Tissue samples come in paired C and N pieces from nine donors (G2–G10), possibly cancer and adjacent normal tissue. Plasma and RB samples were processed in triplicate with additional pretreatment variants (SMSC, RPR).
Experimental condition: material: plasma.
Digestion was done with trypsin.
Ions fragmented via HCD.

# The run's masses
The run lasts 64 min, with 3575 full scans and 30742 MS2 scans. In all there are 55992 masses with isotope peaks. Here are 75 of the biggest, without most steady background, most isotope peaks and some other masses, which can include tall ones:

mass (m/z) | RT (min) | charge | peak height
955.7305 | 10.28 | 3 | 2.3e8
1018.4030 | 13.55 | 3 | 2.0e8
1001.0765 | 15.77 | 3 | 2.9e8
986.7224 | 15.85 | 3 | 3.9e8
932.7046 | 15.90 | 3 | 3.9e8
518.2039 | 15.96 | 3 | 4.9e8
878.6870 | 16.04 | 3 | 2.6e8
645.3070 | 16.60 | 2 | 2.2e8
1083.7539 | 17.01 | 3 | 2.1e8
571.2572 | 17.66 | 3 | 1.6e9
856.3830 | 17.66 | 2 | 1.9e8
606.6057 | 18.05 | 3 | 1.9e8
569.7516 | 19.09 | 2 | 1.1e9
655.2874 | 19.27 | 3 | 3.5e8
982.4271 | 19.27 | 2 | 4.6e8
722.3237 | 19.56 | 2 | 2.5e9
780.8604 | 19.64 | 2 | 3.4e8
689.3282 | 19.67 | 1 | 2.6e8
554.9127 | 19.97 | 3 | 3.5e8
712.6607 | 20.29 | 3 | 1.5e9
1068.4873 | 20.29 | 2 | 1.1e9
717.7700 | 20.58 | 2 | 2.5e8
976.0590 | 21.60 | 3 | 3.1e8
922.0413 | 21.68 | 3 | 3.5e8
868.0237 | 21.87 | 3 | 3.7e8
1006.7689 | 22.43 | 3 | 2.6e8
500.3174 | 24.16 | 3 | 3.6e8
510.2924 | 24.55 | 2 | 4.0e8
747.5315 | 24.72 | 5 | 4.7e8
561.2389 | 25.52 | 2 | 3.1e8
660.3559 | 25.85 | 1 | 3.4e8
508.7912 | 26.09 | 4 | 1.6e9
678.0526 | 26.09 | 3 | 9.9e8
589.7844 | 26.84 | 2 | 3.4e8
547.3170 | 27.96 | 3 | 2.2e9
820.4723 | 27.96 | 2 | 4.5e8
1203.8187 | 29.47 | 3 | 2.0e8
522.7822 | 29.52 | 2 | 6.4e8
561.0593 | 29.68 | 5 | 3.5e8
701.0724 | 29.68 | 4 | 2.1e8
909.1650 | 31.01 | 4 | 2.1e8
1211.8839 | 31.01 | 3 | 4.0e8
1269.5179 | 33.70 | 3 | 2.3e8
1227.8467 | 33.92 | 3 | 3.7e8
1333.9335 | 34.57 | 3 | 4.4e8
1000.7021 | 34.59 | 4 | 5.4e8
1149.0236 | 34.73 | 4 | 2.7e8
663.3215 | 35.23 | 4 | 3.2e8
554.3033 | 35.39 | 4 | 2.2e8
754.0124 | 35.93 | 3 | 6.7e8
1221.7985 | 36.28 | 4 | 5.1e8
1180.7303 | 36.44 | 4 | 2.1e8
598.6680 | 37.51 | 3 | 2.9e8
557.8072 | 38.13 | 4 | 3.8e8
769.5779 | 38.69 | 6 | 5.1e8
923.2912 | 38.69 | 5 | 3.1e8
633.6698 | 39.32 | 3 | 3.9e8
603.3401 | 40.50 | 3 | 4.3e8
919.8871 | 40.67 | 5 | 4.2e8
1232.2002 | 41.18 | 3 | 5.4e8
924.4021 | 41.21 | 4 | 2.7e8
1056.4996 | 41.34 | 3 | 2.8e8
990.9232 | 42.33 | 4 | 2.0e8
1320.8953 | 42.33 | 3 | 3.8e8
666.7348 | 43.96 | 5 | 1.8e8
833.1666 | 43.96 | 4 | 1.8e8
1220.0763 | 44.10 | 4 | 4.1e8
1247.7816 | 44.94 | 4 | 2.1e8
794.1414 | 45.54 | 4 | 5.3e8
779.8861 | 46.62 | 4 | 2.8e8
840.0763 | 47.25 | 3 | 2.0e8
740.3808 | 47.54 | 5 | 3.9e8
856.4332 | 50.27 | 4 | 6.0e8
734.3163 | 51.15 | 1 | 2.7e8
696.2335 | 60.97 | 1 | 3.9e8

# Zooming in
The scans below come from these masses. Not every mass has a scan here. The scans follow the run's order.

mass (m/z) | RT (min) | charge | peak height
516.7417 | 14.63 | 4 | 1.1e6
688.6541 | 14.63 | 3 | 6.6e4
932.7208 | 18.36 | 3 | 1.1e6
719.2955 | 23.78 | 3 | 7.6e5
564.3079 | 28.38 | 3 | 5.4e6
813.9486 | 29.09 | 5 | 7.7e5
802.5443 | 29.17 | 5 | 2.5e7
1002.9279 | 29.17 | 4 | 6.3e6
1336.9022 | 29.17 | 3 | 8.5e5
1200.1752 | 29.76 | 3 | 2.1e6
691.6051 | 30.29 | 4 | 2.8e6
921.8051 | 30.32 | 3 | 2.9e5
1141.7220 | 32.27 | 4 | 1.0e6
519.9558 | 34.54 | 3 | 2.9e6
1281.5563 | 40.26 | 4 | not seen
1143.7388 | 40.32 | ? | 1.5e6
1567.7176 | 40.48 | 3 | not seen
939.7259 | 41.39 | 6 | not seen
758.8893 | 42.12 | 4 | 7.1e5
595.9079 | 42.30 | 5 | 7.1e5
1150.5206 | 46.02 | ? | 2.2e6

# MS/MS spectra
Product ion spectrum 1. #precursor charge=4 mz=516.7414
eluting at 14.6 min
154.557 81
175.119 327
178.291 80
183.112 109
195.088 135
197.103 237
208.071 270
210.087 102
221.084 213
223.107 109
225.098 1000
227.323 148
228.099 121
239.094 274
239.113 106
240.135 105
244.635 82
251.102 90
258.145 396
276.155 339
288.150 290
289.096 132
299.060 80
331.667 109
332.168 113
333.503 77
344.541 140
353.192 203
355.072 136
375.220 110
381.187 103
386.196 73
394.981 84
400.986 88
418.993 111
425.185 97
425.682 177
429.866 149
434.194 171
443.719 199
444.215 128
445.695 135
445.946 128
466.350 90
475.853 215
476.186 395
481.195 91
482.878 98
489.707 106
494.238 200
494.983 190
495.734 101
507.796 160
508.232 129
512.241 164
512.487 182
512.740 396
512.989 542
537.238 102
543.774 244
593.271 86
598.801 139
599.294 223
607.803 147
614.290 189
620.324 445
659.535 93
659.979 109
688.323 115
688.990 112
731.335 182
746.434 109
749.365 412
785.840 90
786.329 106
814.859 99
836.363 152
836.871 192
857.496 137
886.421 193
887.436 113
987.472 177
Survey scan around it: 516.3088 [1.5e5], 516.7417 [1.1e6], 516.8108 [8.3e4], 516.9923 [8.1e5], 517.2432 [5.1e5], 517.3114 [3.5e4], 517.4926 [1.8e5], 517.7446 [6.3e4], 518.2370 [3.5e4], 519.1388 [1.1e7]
Peak labels: {"276.155": "y2 +EK", "375.220": "y3 +V", "620.324": "y6 +GST", "749.365": "y7 +E", "886.421": "y8 +H", "443.719": "y8^2+", "987.472": "y9 +T", "494.238": "y9^2+", "543.774": "y10^2+ +V", "607.803": "y11^2+ +Q", "731.335": "y13^2+ +SC[+57.0215]", "494.983": "y17^4+", "225.098": "b2 +SH", "353.192": "b3 +K", "425.682": "b7^2+", "489.707": "b8^2+ +Q", "258.145": "y2-H2O", "598.801": "y11-H2O^2+", "599.294": "y11-NH3^2+", "481.195": "b8-NH3^2+", "785.840": "b14-H2O^2+", "786.329": "b14-NH3^2+", "836.363": "b15-H2O^2+", "197.103": "a2", "512.241": "parent-H2O^4+", "512.487": "parent-NH3^4+", "223.107": "internal SY-CO", "239.113": "internal TH", "251.102": "internal SY", "289.096": "internal C[+57.0215]Q", "512.740": "parent-NH3^4+ iso1", "512.989": "parent-NH3^4+ iso2", "836.871": "b15-H2O^2+ iso1"}
Match: SHKSYSC[+57.0215]QVTHEGSTVEK - 99%

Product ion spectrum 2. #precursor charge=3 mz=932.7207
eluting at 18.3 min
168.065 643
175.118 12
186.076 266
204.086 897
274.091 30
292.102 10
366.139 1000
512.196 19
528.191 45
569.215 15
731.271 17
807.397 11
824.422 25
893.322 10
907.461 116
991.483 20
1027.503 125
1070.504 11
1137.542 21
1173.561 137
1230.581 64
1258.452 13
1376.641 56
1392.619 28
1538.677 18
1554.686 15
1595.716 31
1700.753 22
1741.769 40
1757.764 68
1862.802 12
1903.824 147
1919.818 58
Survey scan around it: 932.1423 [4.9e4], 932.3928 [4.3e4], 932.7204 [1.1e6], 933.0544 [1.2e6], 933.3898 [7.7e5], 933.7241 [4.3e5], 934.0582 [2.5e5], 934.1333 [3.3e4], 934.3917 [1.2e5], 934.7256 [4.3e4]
Peak labels: nothing assigned
Match: no peptide assigned

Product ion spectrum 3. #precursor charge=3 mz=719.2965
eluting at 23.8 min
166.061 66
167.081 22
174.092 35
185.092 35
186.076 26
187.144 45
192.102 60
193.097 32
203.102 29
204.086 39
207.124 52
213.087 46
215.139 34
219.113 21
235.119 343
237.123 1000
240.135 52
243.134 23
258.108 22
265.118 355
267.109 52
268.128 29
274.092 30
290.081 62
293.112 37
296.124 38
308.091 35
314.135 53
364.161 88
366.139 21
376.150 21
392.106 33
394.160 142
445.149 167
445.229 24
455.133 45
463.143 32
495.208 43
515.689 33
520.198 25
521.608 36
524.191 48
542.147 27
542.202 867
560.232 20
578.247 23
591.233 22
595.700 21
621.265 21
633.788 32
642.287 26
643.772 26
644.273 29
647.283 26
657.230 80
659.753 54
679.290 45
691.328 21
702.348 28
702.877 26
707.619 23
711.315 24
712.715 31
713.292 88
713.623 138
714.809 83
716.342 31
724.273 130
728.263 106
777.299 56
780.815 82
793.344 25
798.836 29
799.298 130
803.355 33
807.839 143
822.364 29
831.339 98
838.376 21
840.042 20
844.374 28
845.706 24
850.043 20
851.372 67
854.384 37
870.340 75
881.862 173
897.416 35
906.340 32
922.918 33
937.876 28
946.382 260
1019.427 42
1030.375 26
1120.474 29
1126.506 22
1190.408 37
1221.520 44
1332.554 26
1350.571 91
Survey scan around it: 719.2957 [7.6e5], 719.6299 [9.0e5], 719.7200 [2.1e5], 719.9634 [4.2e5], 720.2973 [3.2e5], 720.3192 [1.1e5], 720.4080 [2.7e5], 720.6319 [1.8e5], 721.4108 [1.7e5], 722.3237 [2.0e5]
Peak labels: {"308.091": "y2 +EC[+57.0215]", "445.149": "y3 +H", "542.202": "y4 +P", "657.230": "y5 +D", "728.263": "y6 +A", "799.298": "y7 +A", "870.340": "y8 +A", "1030.375": "y9 +C[+57.0215]", "515.689": "y9^2+", "1190.408": "y10 +C[+57.0215]", "595.700": "y10^2+", "659.753": "y11^2+ +K", "724.273": "y12^2+ +E", "780.815": "y13^2+ +L", "831.339": "y14^2+ +T", "881.862": "y15^2+ +T", "946.382": "y16^2+ +E", "265.118": "b2 +TY", "394.160": "b3 +E", "495.208": "b4 +T", "838.376": "b7 +TLE", "1126.506": "b9 +KC[+57.0215]", "643.772": "b10^2+ +C[+57.0215]", "679.290": "b11^2+ +A", "714.809": "b12^2+ +A", "807.839": "b14^2+ +AD", "290.081": "y2-H2O", "524.191": "y4-H2O", "937.876": "y16-NH3^2+", "376.150": "b3-H2O", "578.247": "b5-H2O", "691.328": "b6-H2O", "798.836": "b14-H2O^2+", "237.123": "a2", "713.292": "parent-H2O^3+", "713.623": "parent-NH3^3+", "185.092": "internal DP-CO", "187.144": "internal TL-CO", "203.102": "internal TT", "207.124": "internal PH-CO", "213.087": "internal DP", "215.139": "internal TL", "235.119": "internal PH", "243.134": "internal LE", "258.108": "internal AAD", "267.109": "internal HE", "293.112": "internal YE", "364.161": "internal PHE", "392.106": "internal C[+57.0215]C[+57.0215]A", "445.229": "internal ETTL", "463.143": "internal C[+57.0215]C[+57.0215]AA", "520.198": "internal KC[+57.0215]C[+57.0215]A", "644.273": "b10^2+ iso1"}
Match: TYETTLEKC[+57.0215]C[+57.0215]AAADPHEC[+57.0215] - 99%

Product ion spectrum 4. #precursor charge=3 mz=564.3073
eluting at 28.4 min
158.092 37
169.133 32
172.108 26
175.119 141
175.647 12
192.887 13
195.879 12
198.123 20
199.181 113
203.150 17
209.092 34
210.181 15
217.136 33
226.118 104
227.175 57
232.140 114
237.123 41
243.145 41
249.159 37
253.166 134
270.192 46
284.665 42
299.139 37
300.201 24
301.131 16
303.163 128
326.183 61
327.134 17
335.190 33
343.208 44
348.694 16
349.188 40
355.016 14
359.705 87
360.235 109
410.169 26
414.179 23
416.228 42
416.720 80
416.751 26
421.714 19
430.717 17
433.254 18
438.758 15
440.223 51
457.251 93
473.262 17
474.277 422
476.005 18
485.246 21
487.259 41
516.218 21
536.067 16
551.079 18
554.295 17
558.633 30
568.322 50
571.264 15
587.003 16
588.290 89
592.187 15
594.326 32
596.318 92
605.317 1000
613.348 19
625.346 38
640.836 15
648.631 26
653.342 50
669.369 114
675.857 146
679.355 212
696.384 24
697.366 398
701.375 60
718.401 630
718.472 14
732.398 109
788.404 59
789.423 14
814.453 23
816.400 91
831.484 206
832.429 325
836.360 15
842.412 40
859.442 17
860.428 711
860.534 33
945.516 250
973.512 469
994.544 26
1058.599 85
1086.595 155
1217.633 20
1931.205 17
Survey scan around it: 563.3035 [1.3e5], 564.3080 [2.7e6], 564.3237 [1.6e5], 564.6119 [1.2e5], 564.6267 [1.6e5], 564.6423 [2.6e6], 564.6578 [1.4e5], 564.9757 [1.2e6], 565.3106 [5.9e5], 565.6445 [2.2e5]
Peak labels: {"175.119": "y1 +R", "232.140": "y2 +G", "360.235": "y3 +K", "474.277": "y4 +N", "605.317": "y5 +M", "303.163": "y5^2+", "718.401": "y6 +I", "359.705": "y6^2+", "831.484": "y7 +L", "994.544": "y8 +Y", "270.192": "b2 +IR", "433.254": "b3 +Y", "596.318": "b4 +Y", "697.366": "b5 +T", "349.188": "b5^2+", "860.428": "b6 +Y", "430.717": "b6^2+", "973.512": "b7 +L", "487.259": "b7^2+", "1086.595": "b8 +I", "1217.633": "b9 +M", "158.092": "y1-NH3", "343.208": "y3-NH3", "172.108": "y3-NH3^2+", "457.251": "y4-NH3", "588.290": "y5-NH3", "701.375": "y6-NH3", "814.453": "y7-NH3", "253.166": "b2-NH3", "416.228": "b3-NH3", "679.355": "b5-H2O", "842.412": "b6-H2O", "421.714": "b6-H2O^2+", "568.322": "a4", "669.369": "a5", "832.429": "a6", "945.516": "a7", "1058.599": "a8", "558.633": "parent-NH3^3+", "199.181": "internal LI-CO", "227.175": "internal LI", "243.145": "internal NK", "299.139": "internal YY-CO", "327.134": "internal YY"}
Match: IRYYTYLIMNKGR - 99%

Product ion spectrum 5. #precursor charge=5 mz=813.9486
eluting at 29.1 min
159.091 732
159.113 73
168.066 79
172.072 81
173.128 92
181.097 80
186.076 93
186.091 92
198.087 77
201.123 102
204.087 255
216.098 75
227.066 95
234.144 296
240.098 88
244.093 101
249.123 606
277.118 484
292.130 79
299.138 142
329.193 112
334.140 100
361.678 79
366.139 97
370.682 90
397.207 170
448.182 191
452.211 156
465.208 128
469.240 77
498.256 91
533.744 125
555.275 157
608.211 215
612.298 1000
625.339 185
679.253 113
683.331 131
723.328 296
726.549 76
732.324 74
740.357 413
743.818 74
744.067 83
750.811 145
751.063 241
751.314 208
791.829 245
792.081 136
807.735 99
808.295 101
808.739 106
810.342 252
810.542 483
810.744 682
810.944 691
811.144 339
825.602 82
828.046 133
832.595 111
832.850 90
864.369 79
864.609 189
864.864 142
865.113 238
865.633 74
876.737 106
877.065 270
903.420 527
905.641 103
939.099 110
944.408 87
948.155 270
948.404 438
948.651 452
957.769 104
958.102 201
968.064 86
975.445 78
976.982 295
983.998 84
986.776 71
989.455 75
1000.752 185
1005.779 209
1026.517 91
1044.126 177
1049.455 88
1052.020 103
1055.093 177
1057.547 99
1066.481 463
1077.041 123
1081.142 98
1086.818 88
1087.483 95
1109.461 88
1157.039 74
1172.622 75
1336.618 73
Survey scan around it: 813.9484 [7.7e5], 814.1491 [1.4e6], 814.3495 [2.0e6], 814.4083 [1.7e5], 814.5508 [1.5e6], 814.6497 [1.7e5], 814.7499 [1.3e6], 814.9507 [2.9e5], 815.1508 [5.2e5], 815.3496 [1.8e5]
Peak labels: {"234.144": "y2 +SK", "397.207": "y3 +Y", "498.256": "y4 +T", "555.275": "y5 +G", "612.298": "y6 +G", "740.357": "y7 +Q", "370.682": "y7^2+", "903.420": "y8 +Y", "452.211": "y8^2+", "1066.481": "y9 +Y", "533.744": "y9^2+", "1336.618": "y12 +NGV", "876.737": "y22^3+", "957.769": "y24^3+ +GW", "986.776": "y25^3+ +S", "1005.779": "y26^3+ +G", "1044.126": "y27^3+ +D", "1086.818": "y28^3+ +Q", "277.118": "b2 +FE", "334.140": "b3 +G", "448.182": "b4 +N", "608.211": "b5 +C[+57.0215]", "679.253": "b6 +A", "808.295": "b7 +E", "1000.752": "b26^3+", "1055.093": "b27^3+ +Y", "1109.461": "b28^3+ +Y", "723.328": "y7-NH3", "361.678": "y7-H2O^2+", "1049.455": "y9-NH3", "249.123": "a2", "810.342": "parent-H2O^5+", "810.542": "parent-NH3^5+", "172.072": "internal GN", "198.087": "internal GGT-H2O", "216.098": "internal GGT", "244.093": "internal QD", "292.130": "internal YQ", "159.091": "Imm-W", "810.744": "parent-NH3^5+ iso1", "810.944": "parent-NH3^5+ iso2", "811.144": "parent-NH3^5+ iso3", "877.065": "y22^3+ iso1", "958.102": "y24^3+ iso1"}
Match: FEGNC[+57.0215]AEQDGSGWWMNKC[+57.0215]HAGH[+57.0215]LNGVYYQGGTYSK - 20% or FEGNC[+57.0215]AEQDGSGWWMNKC[+57.0215]H[+57.0215]AGHLNGVYYQGGTYSK - 20% or FEGNC[+57.0215]AEQDGSGWWMNK[+57.0215]C[+57.0215]HAGHLNGVYYQGGTYSK - 15%
Too few site-determining ions to place the modification firmly.

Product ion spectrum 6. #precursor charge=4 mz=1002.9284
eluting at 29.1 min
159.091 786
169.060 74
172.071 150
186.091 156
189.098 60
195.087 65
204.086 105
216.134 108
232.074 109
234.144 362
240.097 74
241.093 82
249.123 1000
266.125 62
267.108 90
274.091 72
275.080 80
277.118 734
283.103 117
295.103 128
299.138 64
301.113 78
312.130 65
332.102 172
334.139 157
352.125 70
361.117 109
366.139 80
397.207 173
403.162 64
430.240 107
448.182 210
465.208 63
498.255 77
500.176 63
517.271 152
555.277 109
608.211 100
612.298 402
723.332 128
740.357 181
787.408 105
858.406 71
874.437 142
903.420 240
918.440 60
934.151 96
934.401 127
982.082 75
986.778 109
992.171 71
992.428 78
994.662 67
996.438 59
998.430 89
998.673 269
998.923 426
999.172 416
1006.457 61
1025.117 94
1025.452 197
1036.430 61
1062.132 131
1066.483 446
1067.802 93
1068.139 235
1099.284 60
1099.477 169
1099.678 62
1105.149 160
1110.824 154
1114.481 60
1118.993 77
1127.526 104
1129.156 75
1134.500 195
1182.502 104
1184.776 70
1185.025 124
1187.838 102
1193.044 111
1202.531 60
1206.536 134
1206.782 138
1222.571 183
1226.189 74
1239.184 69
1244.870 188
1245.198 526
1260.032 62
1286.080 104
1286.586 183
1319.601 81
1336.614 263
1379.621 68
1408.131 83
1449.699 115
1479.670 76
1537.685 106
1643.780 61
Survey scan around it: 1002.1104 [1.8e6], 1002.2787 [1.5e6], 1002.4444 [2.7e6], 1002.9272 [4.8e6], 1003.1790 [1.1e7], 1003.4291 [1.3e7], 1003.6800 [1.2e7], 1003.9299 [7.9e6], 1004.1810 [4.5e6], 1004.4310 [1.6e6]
Peak labels: {"234.144": "y2 +SK", "397.207": "y3 +Y", "498.255": "y4 +T", "555.277": "y5 +G", "612.298": "y6 +G", "740.357": "y7 +Q", "903.420": "y8 +Y", "1066.483": "y9 +Y", "1222.571": "y11 +GV", "1336.614": "y12 +N", "1449.699": "y13 +L", "1643.780": "y15 +GH", "1006.457": "y18^2+ +C[+57.0215]HA", "1127.526": "y20^2+ +NK", "1193.044": "y21^2+ +M", "1286.080": "y22^2+ +W", "1479.670": "y26^2+", "986.778": "y26^3+", "1025.117": "y27^3+ +D", "1067.802": "y28^3+ +Q", "1110.824": "y29^3+ +E", "1134.500": "y30^3+ +A", "1187.838": "y31^3+ +C[+57.0215]", "1244.870": "y33^3+ +GN", "277.118": "b2 +FE", "334.139": "b3 +G", "448.182": "b4 +N", "608.211": "b5 +C[+57.0215]", "216.134": "y2-H2O", "723.332": "y7-NH3", "249.123": "a2", "998.430": "parent-H2O^4+", "998.673": "parent-NH3^4+", "172.071": "internal GN", "195.087": "internal GH", "232.074": "internal C[+57.0215]A", "266.125": "internal HAG", "275.080": "internal NC[+57.0215]", "283.103": "internal EGN-H2O", "301.113": "internal EGN", "332.102": "internal GNC[+57.0215]", "361.117": "internal C[+57.0215]AE", "159.091": "Imm-W", "998.923": "parent-NH3^4+ iso1", "999.172": "parent-NH3^4+ iso2", "1025.452": "y27^3+ iso1", "1068.139": "y28^3+ iso1", "1245.198": "y33^3+ iso1", "1286.586": "y22^2+ iso1"}
Match: FEGNC[+57.0215]AEQDGSGWWMNKC[+57.0215]HAGHLNGVYYQGGTYSK - 99%

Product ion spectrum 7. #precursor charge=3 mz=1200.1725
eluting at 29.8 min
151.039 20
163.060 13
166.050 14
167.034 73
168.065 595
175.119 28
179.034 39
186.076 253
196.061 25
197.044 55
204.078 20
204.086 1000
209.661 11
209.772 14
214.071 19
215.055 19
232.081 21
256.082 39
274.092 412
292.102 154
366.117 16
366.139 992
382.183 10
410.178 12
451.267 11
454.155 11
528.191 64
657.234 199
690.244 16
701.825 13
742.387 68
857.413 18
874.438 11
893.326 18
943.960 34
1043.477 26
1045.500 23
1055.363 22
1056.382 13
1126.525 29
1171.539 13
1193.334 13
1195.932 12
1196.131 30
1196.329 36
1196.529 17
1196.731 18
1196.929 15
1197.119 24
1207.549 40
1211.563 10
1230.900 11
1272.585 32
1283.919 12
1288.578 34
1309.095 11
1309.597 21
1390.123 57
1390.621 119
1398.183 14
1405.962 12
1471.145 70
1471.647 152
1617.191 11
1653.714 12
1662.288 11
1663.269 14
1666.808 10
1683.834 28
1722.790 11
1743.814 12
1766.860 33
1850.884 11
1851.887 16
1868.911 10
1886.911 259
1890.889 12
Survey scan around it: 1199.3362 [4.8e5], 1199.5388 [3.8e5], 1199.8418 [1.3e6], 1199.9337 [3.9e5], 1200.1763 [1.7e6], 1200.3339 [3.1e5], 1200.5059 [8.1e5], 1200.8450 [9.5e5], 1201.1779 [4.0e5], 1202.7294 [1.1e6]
Peak labels: {"175.119": "y1 +R", "451.267": "y3 +YL", "742.387": "y5 +QY", "857.413": "y6 +D", "1043.477": "y8 +GE", "1171.539": "y9 +Q", "1272.585": "y10 +T", "168.065": "HexNAc-2H2O", "186.076": "HexNAc-H2O", "204.086": "HexNAc", "274.092": "NeuAc-H2O", "292.102": "NeuAc", "366.139": "HexHexNAc", "528.191": "Hex2HexNAc", "657.234": "HexHexNAcNeuAc", "943.960": "Y1^2+", "1045.500": "Y2^2+", "1126.525": "Y3^2+", "1207.549": "Y4^2+", "1288.578": "Y5^2+", "1683.834": "Y0", "1886.911": "Y1"}
Match: LAN[+1913.6770]LTQGEDQYYLR picked at isotope +1 - 90%

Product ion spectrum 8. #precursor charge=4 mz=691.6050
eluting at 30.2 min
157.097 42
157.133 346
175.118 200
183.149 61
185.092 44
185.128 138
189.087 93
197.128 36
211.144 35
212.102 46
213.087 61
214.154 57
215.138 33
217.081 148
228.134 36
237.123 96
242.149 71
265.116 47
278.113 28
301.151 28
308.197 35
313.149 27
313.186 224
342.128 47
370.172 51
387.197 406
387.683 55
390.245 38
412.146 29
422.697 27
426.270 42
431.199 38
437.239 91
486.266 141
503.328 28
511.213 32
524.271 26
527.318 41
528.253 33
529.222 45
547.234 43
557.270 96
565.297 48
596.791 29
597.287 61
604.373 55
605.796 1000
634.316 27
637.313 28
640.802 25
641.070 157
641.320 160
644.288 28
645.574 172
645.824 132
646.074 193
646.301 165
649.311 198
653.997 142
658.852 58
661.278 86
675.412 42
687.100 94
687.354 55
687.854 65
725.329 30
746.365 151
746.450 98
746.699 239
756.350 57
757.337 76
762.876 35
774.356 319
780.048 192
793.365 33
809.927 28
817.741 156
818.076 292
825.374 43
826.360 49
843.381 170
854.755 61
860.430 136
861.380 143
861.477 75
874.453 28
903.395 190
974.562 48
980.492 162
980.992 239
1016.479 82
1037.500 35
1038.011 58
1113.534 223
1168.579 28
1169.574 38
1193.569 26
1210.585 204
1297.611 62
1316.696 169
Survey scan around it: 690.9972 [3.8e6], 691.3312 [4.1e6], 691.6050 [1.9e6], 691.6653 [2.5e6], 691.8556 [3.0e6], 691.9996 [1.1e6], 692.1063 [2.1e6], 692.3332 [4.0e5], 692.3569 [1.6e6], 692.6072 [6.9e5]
Peak labels: {"175.118": "y1 +R", "390.245": "y3 +KS", "503.328": "y4 +L", "604.373": "y5 +T", "675.412": "y6 +A", "746.450": "y7 +A", "861.477": "y8 +D", "974.562": "y9 +I", "1316.696": "y12 +PNM", "658.852": "y12^2+", "809.927": "y15^2+ +SSK", "874.453": "y16^2+ +E", "980.492": "y18^2+ +PD", "653.997": "y18^3+", "746.365": "y20^3+ +YN", "1169.574": "y21^2+ +T", "780.048": "y21^3+", "817.741": "y22^3+ +L", "860.430": "y23^3+ +Q", "645.574": "y23^4+", "185.128": "b2 +AI", "313.186": "b3 +Q", "426.270": "b4 +L", "527.318": "b5 +T", "157.133": "a2", "687.100": "parent-H2O^4+", "342.128": "internal PDE", "644.288": "internal PDESSK", "645.824": "y23^4+ iso1", "646.074": "y23^4+ iso2", "687.354": "parent-H2O^4+ iso1", "746.699": "y20^3+ iso1", "818.076": "y22^3+ iso1", "980.992": "y18^2+ iso1"}
Match: AIQLTYNPDESSKPNMIDAATLKSR - 99%
Likely also present: SEGSSVNLSPPLEQC[+57.0215]VPDR, 3+, precursor 691.00. Ions: b2 217.081, y3 387.197, y4 486.266, b6 547.234, b7 661.278, b8 774.356, y7 903.395, y8 1016.479, y9 1113.534, b12 1168.579, y10 1210.585, y11 1297.611

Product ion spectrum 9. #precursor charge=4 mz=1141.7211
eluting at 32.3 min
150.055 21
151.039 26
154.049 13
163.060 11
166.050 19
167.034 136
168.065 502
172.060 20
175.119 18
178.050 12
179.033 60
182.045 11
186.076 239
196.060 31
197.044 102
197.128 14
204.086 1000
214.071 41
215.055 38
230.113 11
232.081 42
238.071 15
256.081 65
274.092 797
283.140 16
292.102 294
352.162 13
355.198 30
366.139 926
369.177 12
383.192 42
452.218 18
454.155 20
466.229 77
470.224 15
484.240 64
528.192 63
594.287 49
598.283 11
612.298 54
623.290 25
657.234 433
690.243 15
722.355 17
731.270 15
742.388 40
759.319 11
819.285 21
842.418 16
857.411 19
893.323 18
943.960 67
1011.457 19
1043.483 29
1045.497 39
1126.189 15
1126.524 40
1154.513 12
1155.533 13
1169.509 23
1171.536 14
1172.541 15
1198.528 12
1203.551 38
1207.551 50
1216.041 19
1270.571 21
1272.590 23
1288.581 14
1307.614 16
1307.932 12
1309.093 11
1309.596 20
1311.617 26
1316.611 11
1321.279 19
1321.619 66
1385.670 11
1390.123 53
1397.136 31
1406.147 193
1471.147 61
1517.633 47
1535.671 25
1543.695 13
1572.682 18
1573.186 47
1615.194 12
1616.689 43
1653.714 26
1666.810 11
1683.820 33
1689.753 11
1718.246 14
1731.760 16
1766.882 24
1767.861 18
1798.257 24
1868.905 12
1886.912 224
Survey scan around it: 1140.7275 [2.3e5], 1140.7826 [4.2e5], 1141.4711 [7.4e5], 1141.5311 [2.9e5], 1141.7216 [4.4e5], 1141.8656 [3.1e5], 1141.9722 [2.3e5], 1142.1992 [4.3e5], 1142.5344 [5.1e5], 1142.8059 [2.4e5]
Peak labels: {"175.119": "y1 +R", "742.388": "y5", "857.411": "y6 +D", "1043.483": "y8 +GE", "1171.536": "y9 +Q", "1272.590": "y10 +T", "1385.670": "y11 +L", "1154.513": "y9-NH3", "168.065": "HexNAc-2H2O", "186.076": "HexNAc-H2O", "204.086": "HexNAc", "366.139": "HexHexNAc", "528.192": "Hex2HexNAc", "842.418": "Y0^2+", "943.960": "Y1^2+", "1045.497": "Y2^2+", "1126.524": "Y3^2+", "1207.551": "Y4^2+", "1288.581": "Y5^2+", "1683.820": "Y0", "1886.912": "Y1", "230.113": "internal TQ", "1172.541": "y9 iso1"}
Match: LANLTQGEDQYYLR, glycosylated (about 2880 Da of glycan, composition uncertain) - 90%

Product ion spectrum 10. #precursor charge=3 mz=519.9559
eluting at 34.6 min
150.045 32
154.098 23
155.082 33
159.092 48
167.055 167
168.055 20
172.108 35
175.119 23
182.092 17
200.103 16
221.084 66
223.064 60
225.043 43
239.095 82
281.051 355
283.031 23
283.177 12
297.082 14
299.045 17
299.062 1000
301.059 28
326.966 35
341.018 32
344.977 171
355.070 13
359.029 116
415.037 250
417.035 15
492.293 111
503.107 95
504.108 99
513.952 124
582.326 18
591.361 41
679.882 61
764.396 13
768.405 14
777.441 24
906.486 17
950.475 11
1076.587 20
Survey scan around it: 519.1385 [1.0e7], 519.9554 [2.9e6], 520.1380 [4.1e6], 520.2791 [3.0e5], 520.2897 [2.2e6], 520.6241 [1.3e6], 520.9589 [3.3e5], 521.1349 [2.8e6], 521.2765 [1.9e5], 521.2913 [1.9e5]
Peak labels: {"175.119": "y1 +R", "492.293": "y4 +GFI", "591.361": "y5 +V", "777.441": "y6 +W", "906.486": "y7 +E", "1076.587": "y9 +GL", "679.882": "y12^2+ +PGK", "200.103": "b2 +QA", "182.092": "b2-H2O", "764.396": "b8-NH3", "950.475": "b9-NH3", "172.108": "a2", "513.952": "parent-H2O^3+", "159.092": "Imm-W"}
Match: QAPGKGLEWVGFIR - 99%

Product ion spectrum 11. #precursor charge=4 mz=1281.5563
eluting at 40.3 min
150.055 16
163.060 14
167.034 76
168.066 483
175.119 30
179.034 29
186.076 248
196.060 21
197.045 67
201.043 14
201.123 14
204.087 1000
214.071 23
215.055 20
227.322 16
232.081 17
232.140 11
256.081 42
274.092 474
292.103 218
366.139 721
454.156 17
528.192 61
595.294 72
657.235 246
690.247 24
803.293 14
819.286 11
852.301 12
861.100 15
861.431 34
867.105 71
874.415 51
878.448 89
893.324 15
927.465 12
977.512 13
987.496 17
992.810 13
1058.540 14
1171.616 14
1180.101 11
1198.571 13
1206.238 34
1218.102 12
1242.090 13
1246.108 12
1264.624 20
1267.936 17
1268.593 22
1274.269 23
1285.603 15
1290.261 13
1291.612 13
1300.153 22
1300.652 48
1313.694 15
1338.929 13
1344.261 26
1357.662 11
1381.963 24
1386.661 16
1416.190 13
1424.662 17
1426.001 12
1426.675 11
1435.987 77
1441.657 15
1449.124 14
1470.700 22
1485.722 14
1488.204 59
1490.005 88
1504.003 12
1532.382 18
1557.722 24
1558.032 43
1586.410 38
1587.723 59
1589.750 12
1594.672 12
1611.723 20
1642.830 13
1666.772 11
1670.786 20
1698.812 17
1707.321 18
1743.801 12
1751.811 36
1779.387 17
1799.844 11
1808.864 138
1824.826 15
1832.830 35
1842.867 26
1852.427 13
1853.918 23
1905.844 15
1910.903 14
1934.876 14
Peak labels: {"175.119": "y1 +R", "232.140": "y2 +G", "874.415": "y8", "987.496": "y9 +L", "1058.540": "y10 +A", "1171.616": "y11 +L", "1313.694": "y13 +AA", "1853.918": "y18", "927.465": "y18^2+", "168.066": "HexNAc-2H2O", "186.076": "HexNAc-H2O", "204.087": "HexNAc", "274.092": "NeuAc-H2O", "292.103": "NeuAc", "366.139": "HexHexNAc", "528.192": "Hex2HexNAc", "657.235": "HexHexNAcNeuAc", "1386.661": "Y0^2+", "1488.204": "Y1^2+", "1589.750": "Y2^2+", "1670.786": "Y3^2+", "1751.811": "Y4^2+", "1832.830": "Y5^2+", "201.123": "internal IS"}
Match: NISDGFDGIPDNVDAALALPAHSYSGR carrying about 2351 Da of N-glycan of unsettled composition - 90%

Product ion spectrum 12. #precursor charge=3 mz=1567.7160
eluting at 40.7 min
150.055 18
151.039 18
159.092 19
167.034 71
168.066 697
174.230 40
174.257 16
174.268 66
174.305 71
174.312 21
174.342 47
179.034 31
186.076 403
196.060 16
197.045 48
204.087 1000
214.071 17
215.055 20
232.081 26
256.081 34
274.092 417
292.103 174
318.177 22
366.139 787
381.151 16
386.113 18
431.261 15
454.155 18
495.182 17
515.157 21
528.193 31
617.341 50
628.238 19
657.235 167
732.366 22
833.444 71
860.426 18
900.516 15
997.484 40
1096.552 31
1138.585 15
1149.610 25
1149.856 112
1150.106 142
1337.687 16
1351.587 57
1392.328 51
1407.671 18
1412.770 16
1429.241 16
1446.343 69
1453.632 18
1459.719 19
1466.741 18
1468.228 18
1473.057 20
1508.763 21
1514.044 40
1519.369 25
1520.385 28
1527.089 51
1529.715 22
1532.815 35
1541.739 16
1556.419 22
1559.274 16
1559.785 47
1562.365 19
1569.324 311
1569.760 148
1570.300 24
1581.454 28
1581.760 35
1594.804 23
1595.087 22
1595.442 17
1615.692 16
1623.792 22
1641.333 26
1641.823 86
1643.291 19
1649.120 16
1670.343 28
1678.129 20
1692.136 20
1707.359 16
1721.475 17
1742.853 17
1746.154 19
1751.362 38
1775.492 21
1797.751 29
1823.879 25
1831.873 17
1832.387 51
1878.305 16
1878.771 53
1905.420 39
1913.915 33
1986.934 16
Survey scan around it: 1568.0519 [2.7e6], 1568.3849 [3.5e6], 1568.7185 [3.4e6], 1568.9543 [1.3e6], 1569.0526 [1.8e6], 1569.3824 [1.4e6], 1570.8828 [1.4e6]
Peak labels: {"318.177": "y3 +NGK", "431.261": "y4 +L", "617.341": "y5 +W", "732.366": "y6 +D", "860.426": "y7 +Q", "997.484": "y8 +H", "1096.552": "y9 +V", "168.066": "HexNAc-2H2O", "186.076": "HexNAc-H2O", "204.087": "HexNAc", "366.139": "HexHexNAc", "528.193": "Hex2HexNAc", "1466.741": "Y0^2+", "1742.853": "Y2+Fuc^2+", "1831.873": "Y4^2+", "381.151": "internal HQD", "159.092": "Imm-W", "1832.387": "Y4^2+ iso1"}
Match: EEQFNSTFRVVSVLTVVHQDWLNGK carrying about 1769 Da of N-glycan of unsettled composition - 90%

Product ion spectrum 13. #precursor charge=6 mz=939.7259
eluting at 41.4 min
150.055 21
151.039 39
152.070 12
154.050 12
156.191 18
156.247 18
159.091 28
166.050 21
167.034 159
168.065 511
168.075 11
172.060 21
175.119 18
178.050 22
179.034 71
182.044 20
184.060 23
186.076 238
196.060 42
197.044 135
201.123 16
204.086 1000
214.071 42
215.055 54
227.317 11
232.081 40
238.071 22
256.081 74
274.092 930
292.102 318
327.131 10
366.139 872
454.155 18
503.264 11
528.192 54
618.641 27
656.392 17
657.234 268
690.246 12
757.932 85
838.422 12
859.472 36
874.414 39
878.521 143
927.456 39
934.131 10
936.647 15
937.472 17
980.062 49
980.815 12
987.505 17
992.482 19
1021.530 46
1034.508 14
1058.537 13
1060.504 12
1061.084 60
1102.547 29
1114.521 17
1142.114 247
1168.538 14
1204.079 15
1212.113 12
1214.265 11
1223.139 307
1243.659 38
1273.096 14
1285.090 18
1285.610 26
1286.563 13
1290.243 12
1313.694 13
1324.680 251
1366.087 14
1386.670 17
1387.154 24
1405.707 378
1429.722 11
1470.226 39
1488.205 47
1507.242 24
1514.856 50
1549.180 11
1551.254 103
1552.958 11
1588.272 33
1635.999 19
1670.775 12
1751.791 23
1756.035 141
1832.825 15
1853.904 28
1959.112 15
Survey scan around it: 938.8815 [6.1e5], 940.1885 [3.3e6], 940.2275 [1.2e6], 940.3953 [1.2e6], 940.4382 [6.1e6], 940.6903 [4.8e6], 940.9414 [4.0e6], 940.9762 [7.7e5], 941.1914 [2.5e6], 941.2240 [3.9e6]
Peak labels: {"175.119": "y1 +R", "874.414": "y8", "987.505": "y9 +L", "1058.537": "y10 +A", "1313.694": "y13 +AAL", "1853.904": "y18", "927.456": "y18^2+", "618.641": "y18^3+", "1273.096": "y25^2+", "168.065": "HexNAc-2H2O", "186.076": "HexNAc-H2O", "204.086": "HexNAc", "274.092": "NeuAc-H2O", "292.102": "NeuAc", "366.139": "HexHexNAc", "528.192": "Hex2HexNAc", "657.234": "HexHexNAcNeuAc", "1386.670": "Y0^2+", "1488.205": "Y1^2+", "1670.775": "Y3^2+", "1751.791": "Y4^2+", "1832.825": "Y5^2+", "201.123": "internal IS", "327.131": "internal PDN"}
Match: N[+2861.0001]ISDGFDGIPDNVDAALALPAHSYSGR - 90%

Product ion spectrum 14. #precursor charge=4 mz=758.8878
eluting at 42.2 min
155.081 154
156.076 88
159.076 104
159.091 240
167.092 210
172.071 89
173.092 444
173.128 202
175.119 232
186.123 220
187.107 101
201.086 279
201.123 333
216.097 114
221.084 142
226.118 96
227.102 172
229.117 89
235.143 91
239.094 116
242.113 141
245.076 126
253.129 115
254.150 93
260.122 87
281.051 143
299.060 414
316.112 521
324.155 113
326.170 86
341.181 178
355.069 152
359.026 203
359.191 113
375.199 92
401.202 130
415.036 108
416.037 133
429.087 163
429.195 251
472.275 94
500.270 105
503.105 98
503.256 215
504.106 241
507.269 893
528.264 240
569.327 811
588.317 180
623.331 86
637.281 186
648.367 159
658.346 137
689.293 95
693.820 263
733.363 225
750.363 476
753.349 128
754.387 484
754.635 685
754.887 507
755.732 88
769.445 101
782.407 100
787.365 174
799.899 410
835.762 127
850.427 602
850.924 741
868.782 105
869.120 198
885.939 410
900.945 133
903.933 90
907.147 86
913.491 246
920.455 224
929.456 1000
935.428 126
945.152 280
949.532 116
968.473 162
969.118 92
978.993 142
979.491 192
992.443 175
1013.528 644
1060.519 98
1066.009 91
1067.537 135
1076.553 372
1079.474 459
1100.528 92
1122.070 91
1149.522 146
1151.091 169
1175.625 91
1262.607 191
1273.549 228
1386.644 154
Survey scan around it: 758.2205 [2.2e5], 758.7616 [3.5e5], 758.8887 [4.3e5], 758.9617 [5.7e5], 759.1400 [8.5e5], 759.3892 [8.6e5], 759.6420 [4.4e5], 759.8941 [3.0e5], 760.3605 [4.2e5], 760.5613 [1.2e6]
Peak labels: {"175.119": "y1 +R", "375.199": "y3 +AE", "503.256": "y4 +Q", "733.363": "y6 +MV", "935.428": "y8 +SD", "992.443": "y9 +G", "1079.474": "y10 +S", "1273.549": "y11 +H[+57.0215]", "637.281": "y11^2+", "1386.644": "y12 +L", "693.820": "y12^2+", "750.363": "y13^2+ +I", "799.899": "y14^2+ +V", "850.427": "y15^2+ +T", "885.939": "y16^2+ +A", "929.456": "y17^2+ +S", "978.993": "y18^2+ +V", "1060.519": "y19^2+ +Y", "835.762": "y23^3+", "868.782": "y24^3+ +V", "201.086": "b2 +AE", "316.112": "b3 +D", "429.195": "b4 +L", "528.264": "b5 +V", "913.491": "b9", "1076.553": "b10 +Y", "1175.625": "b11 +V", "588.317": "b11^2+", "920.455": "y17-H2O^2+", "782.407": "b8-H2O", "658.346": "b13-H2O^2+", "173.092": "a2", "401.202": "a4", "500.270": "a5", "754.387": "parent-H2O^4+", "754.635": "parent-NH3^4+", "159.076": "internal SA", "173.128": "internal SL-CO", "186.123": "internal GK", "187.107": "internal VS", "201.123": "internal SL", "229.117": "internal DL", "242.113": "internal SAT-H2O", "245.076": "internal ED", "260.122": "internal SAT", "359.191": "internal VSAT", "754.887": "parent-NH3^4+ iso1", "850.924": "y15^2+ iso1", "869.120": "y24^3+ iso1", "979.491": "y18^2+ iso1"}
Match: AEDLVGKSLYVSATVILH[+57.0215]SGSDMVQAER - 90%

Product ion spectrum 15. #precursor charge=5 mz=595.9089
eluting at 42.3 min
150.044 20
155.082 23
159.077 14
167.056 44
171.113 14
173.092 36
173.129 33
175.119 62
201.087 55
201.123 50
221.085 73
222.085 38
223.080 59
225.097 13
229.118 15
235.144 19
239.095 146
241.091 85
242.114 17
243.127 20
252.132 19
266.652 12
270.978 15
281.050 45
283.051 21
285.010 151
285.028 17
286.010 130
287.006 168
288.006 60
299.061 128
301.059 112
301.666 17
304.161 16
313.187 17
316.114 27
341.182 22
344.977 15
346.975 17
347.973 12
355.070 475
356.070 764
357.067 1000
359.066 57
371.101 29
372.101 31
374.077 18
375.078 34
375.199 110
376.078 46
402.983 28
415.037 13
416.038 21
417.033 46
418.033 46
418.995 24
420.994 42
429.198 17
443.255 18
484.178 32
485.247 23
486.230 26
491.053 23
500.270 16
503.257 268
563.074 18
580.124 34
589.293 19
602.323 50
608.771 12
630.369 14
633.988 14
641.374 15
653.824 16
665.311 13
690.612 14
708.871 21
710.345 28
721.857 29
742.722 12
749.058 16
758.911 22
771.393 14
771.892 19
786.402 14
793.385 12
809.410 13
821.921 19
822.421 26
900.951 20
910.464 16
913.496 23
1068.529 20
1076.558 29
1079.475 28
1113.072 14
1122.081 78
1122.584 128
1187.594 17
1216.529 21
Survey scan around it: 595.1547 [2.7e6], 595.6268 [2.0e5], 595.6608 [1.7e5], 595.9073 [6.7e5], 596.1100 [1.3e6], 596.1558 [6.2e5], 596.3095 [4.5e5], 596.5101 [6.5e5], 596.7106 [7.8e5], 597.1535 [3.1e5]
Against scan 14, the neutral mass is about 57.01 Da lighter. Recurring here: that scan's b3, b4, b9, b10, y1, y3, y4 and y10. Shifted by that mass, divided by the ion's charge: that scan's y11 to 1216.529, y11^2+ to 608.771, y12^2+ to 665.311, y13^2+ to 721.857, y14^2+ to 771.393.
Peak labels: {"175.119": "y1 +R", "304.161": "y2 +E", "375.199": "y3 +A", "503.257": "y4 +Q", "252.132": "y4^2+", "602.323": "y5 +V", "301.666": "y5^2+", "1079.475": "y10", "1216.529": "y11 +H", "608.771": "y11^2+", "665.311": "y12^2+ +L", "721.857": "y13^2+ +I", "771.393": "y14^2+ +V", "821.921": "y15^2+ +T", "900.951": "y17^2+ +SA", "633.988": "y18^3+ +V", "201.087": "b2 +AE", "316.114": "b3 +D", "429.198": "b4 +L", "913.496": "b9", "1076.558": "b10 +Y", "1122.081": "b22^2+", "1187.594": "b23^2+ +M", "485.247": "y4-H2O", "486.230": "y4-NH3", "243.127": "y4-H2O^2+", "708.871": "b14-H2O^2+", "1113.072": "b22-H2O^2+", "173.092": "a2", "771.892": "y14^2+ iso1", "822.421": "y15^2+ iso1", "1122.584": "b22^2+ iso1"}
Match: AEDLVGKSLYVSATVILHSGSDMVQAER - 99%

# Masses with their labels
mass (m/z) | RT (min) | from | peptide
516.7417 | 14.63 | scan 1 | SHKSYSC[+57.0215]QVTHEGSTVEK
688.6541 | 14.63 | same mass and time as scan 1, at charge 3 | SHKSYSC[+57.0215]QVTHEGSTVEK
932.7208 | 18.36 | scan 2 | unlabelled
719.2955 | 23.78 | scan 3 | TYETTLEKC[+57.0215]C[+57.0215]AAADPHEC[+57.0215]
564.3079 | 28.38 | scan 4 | IRYYTYLIMNKGR
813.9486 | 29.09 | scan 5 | FEGNC[+57.0215]AEQDGSGWWMNKC[+57.0215]HAGH[+57.0215]LNGVYYQGGTYSK (only a guess)
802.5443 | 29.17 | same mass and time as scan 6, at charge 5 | FEGNC[+57.0215]AEQDGSGWWMNKC[+57.0215]HAGHLNGVYYQGGTYSK
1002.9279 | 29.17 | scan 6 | FEGNC[+57.0215]AEQDGSGWWMNKC[+57.0215]HAGHLNGVYYQGGTYSK
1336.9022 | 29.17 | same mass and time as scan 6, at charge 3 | FEGNC[+57.0215]AEQDGSGWWMNKC[+57.0215]HAGHLNGVYYQGGTYSK
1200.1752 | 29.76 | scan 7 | LAN[+1913.6770]LTQGEDQYYLR picked at isotope +1
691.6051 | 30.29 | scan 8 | AIQLTYNPDESSKPNMIDAATLKSR
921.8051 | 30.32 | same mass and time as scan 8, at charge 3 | AIQLTYNPDESSKPNMIDAATLKSR
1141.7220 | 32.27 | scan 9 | LANLTQGEDQYYLR carrying about 2880 Da of N-glycan of unsettled composition
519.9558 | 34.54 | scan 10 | QAPGKGLEWVGFIR
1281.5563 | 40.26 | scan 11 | NISDGFDGIPDNVDAALALPAHSYSGR plus an N-glycan near 2351 Da; its composition is open
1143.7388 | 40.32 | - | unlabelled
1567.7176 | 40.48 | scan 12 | EEQFNSTFRVVSVLTVVHQDWLNGK with an N-glycan of about 1769 Da, composition not settled
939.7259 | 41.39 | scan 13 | N[+2861.0001]ISDGFDGIPDNVDAALALPAHSYSGR
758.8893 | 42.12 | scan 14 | AEDLVGKSLYVSATVILH[+57.0215]SGSDMVQAER
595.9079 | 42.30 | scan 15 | AEDLVGKSLYVSATVILHSGSDMVQAER
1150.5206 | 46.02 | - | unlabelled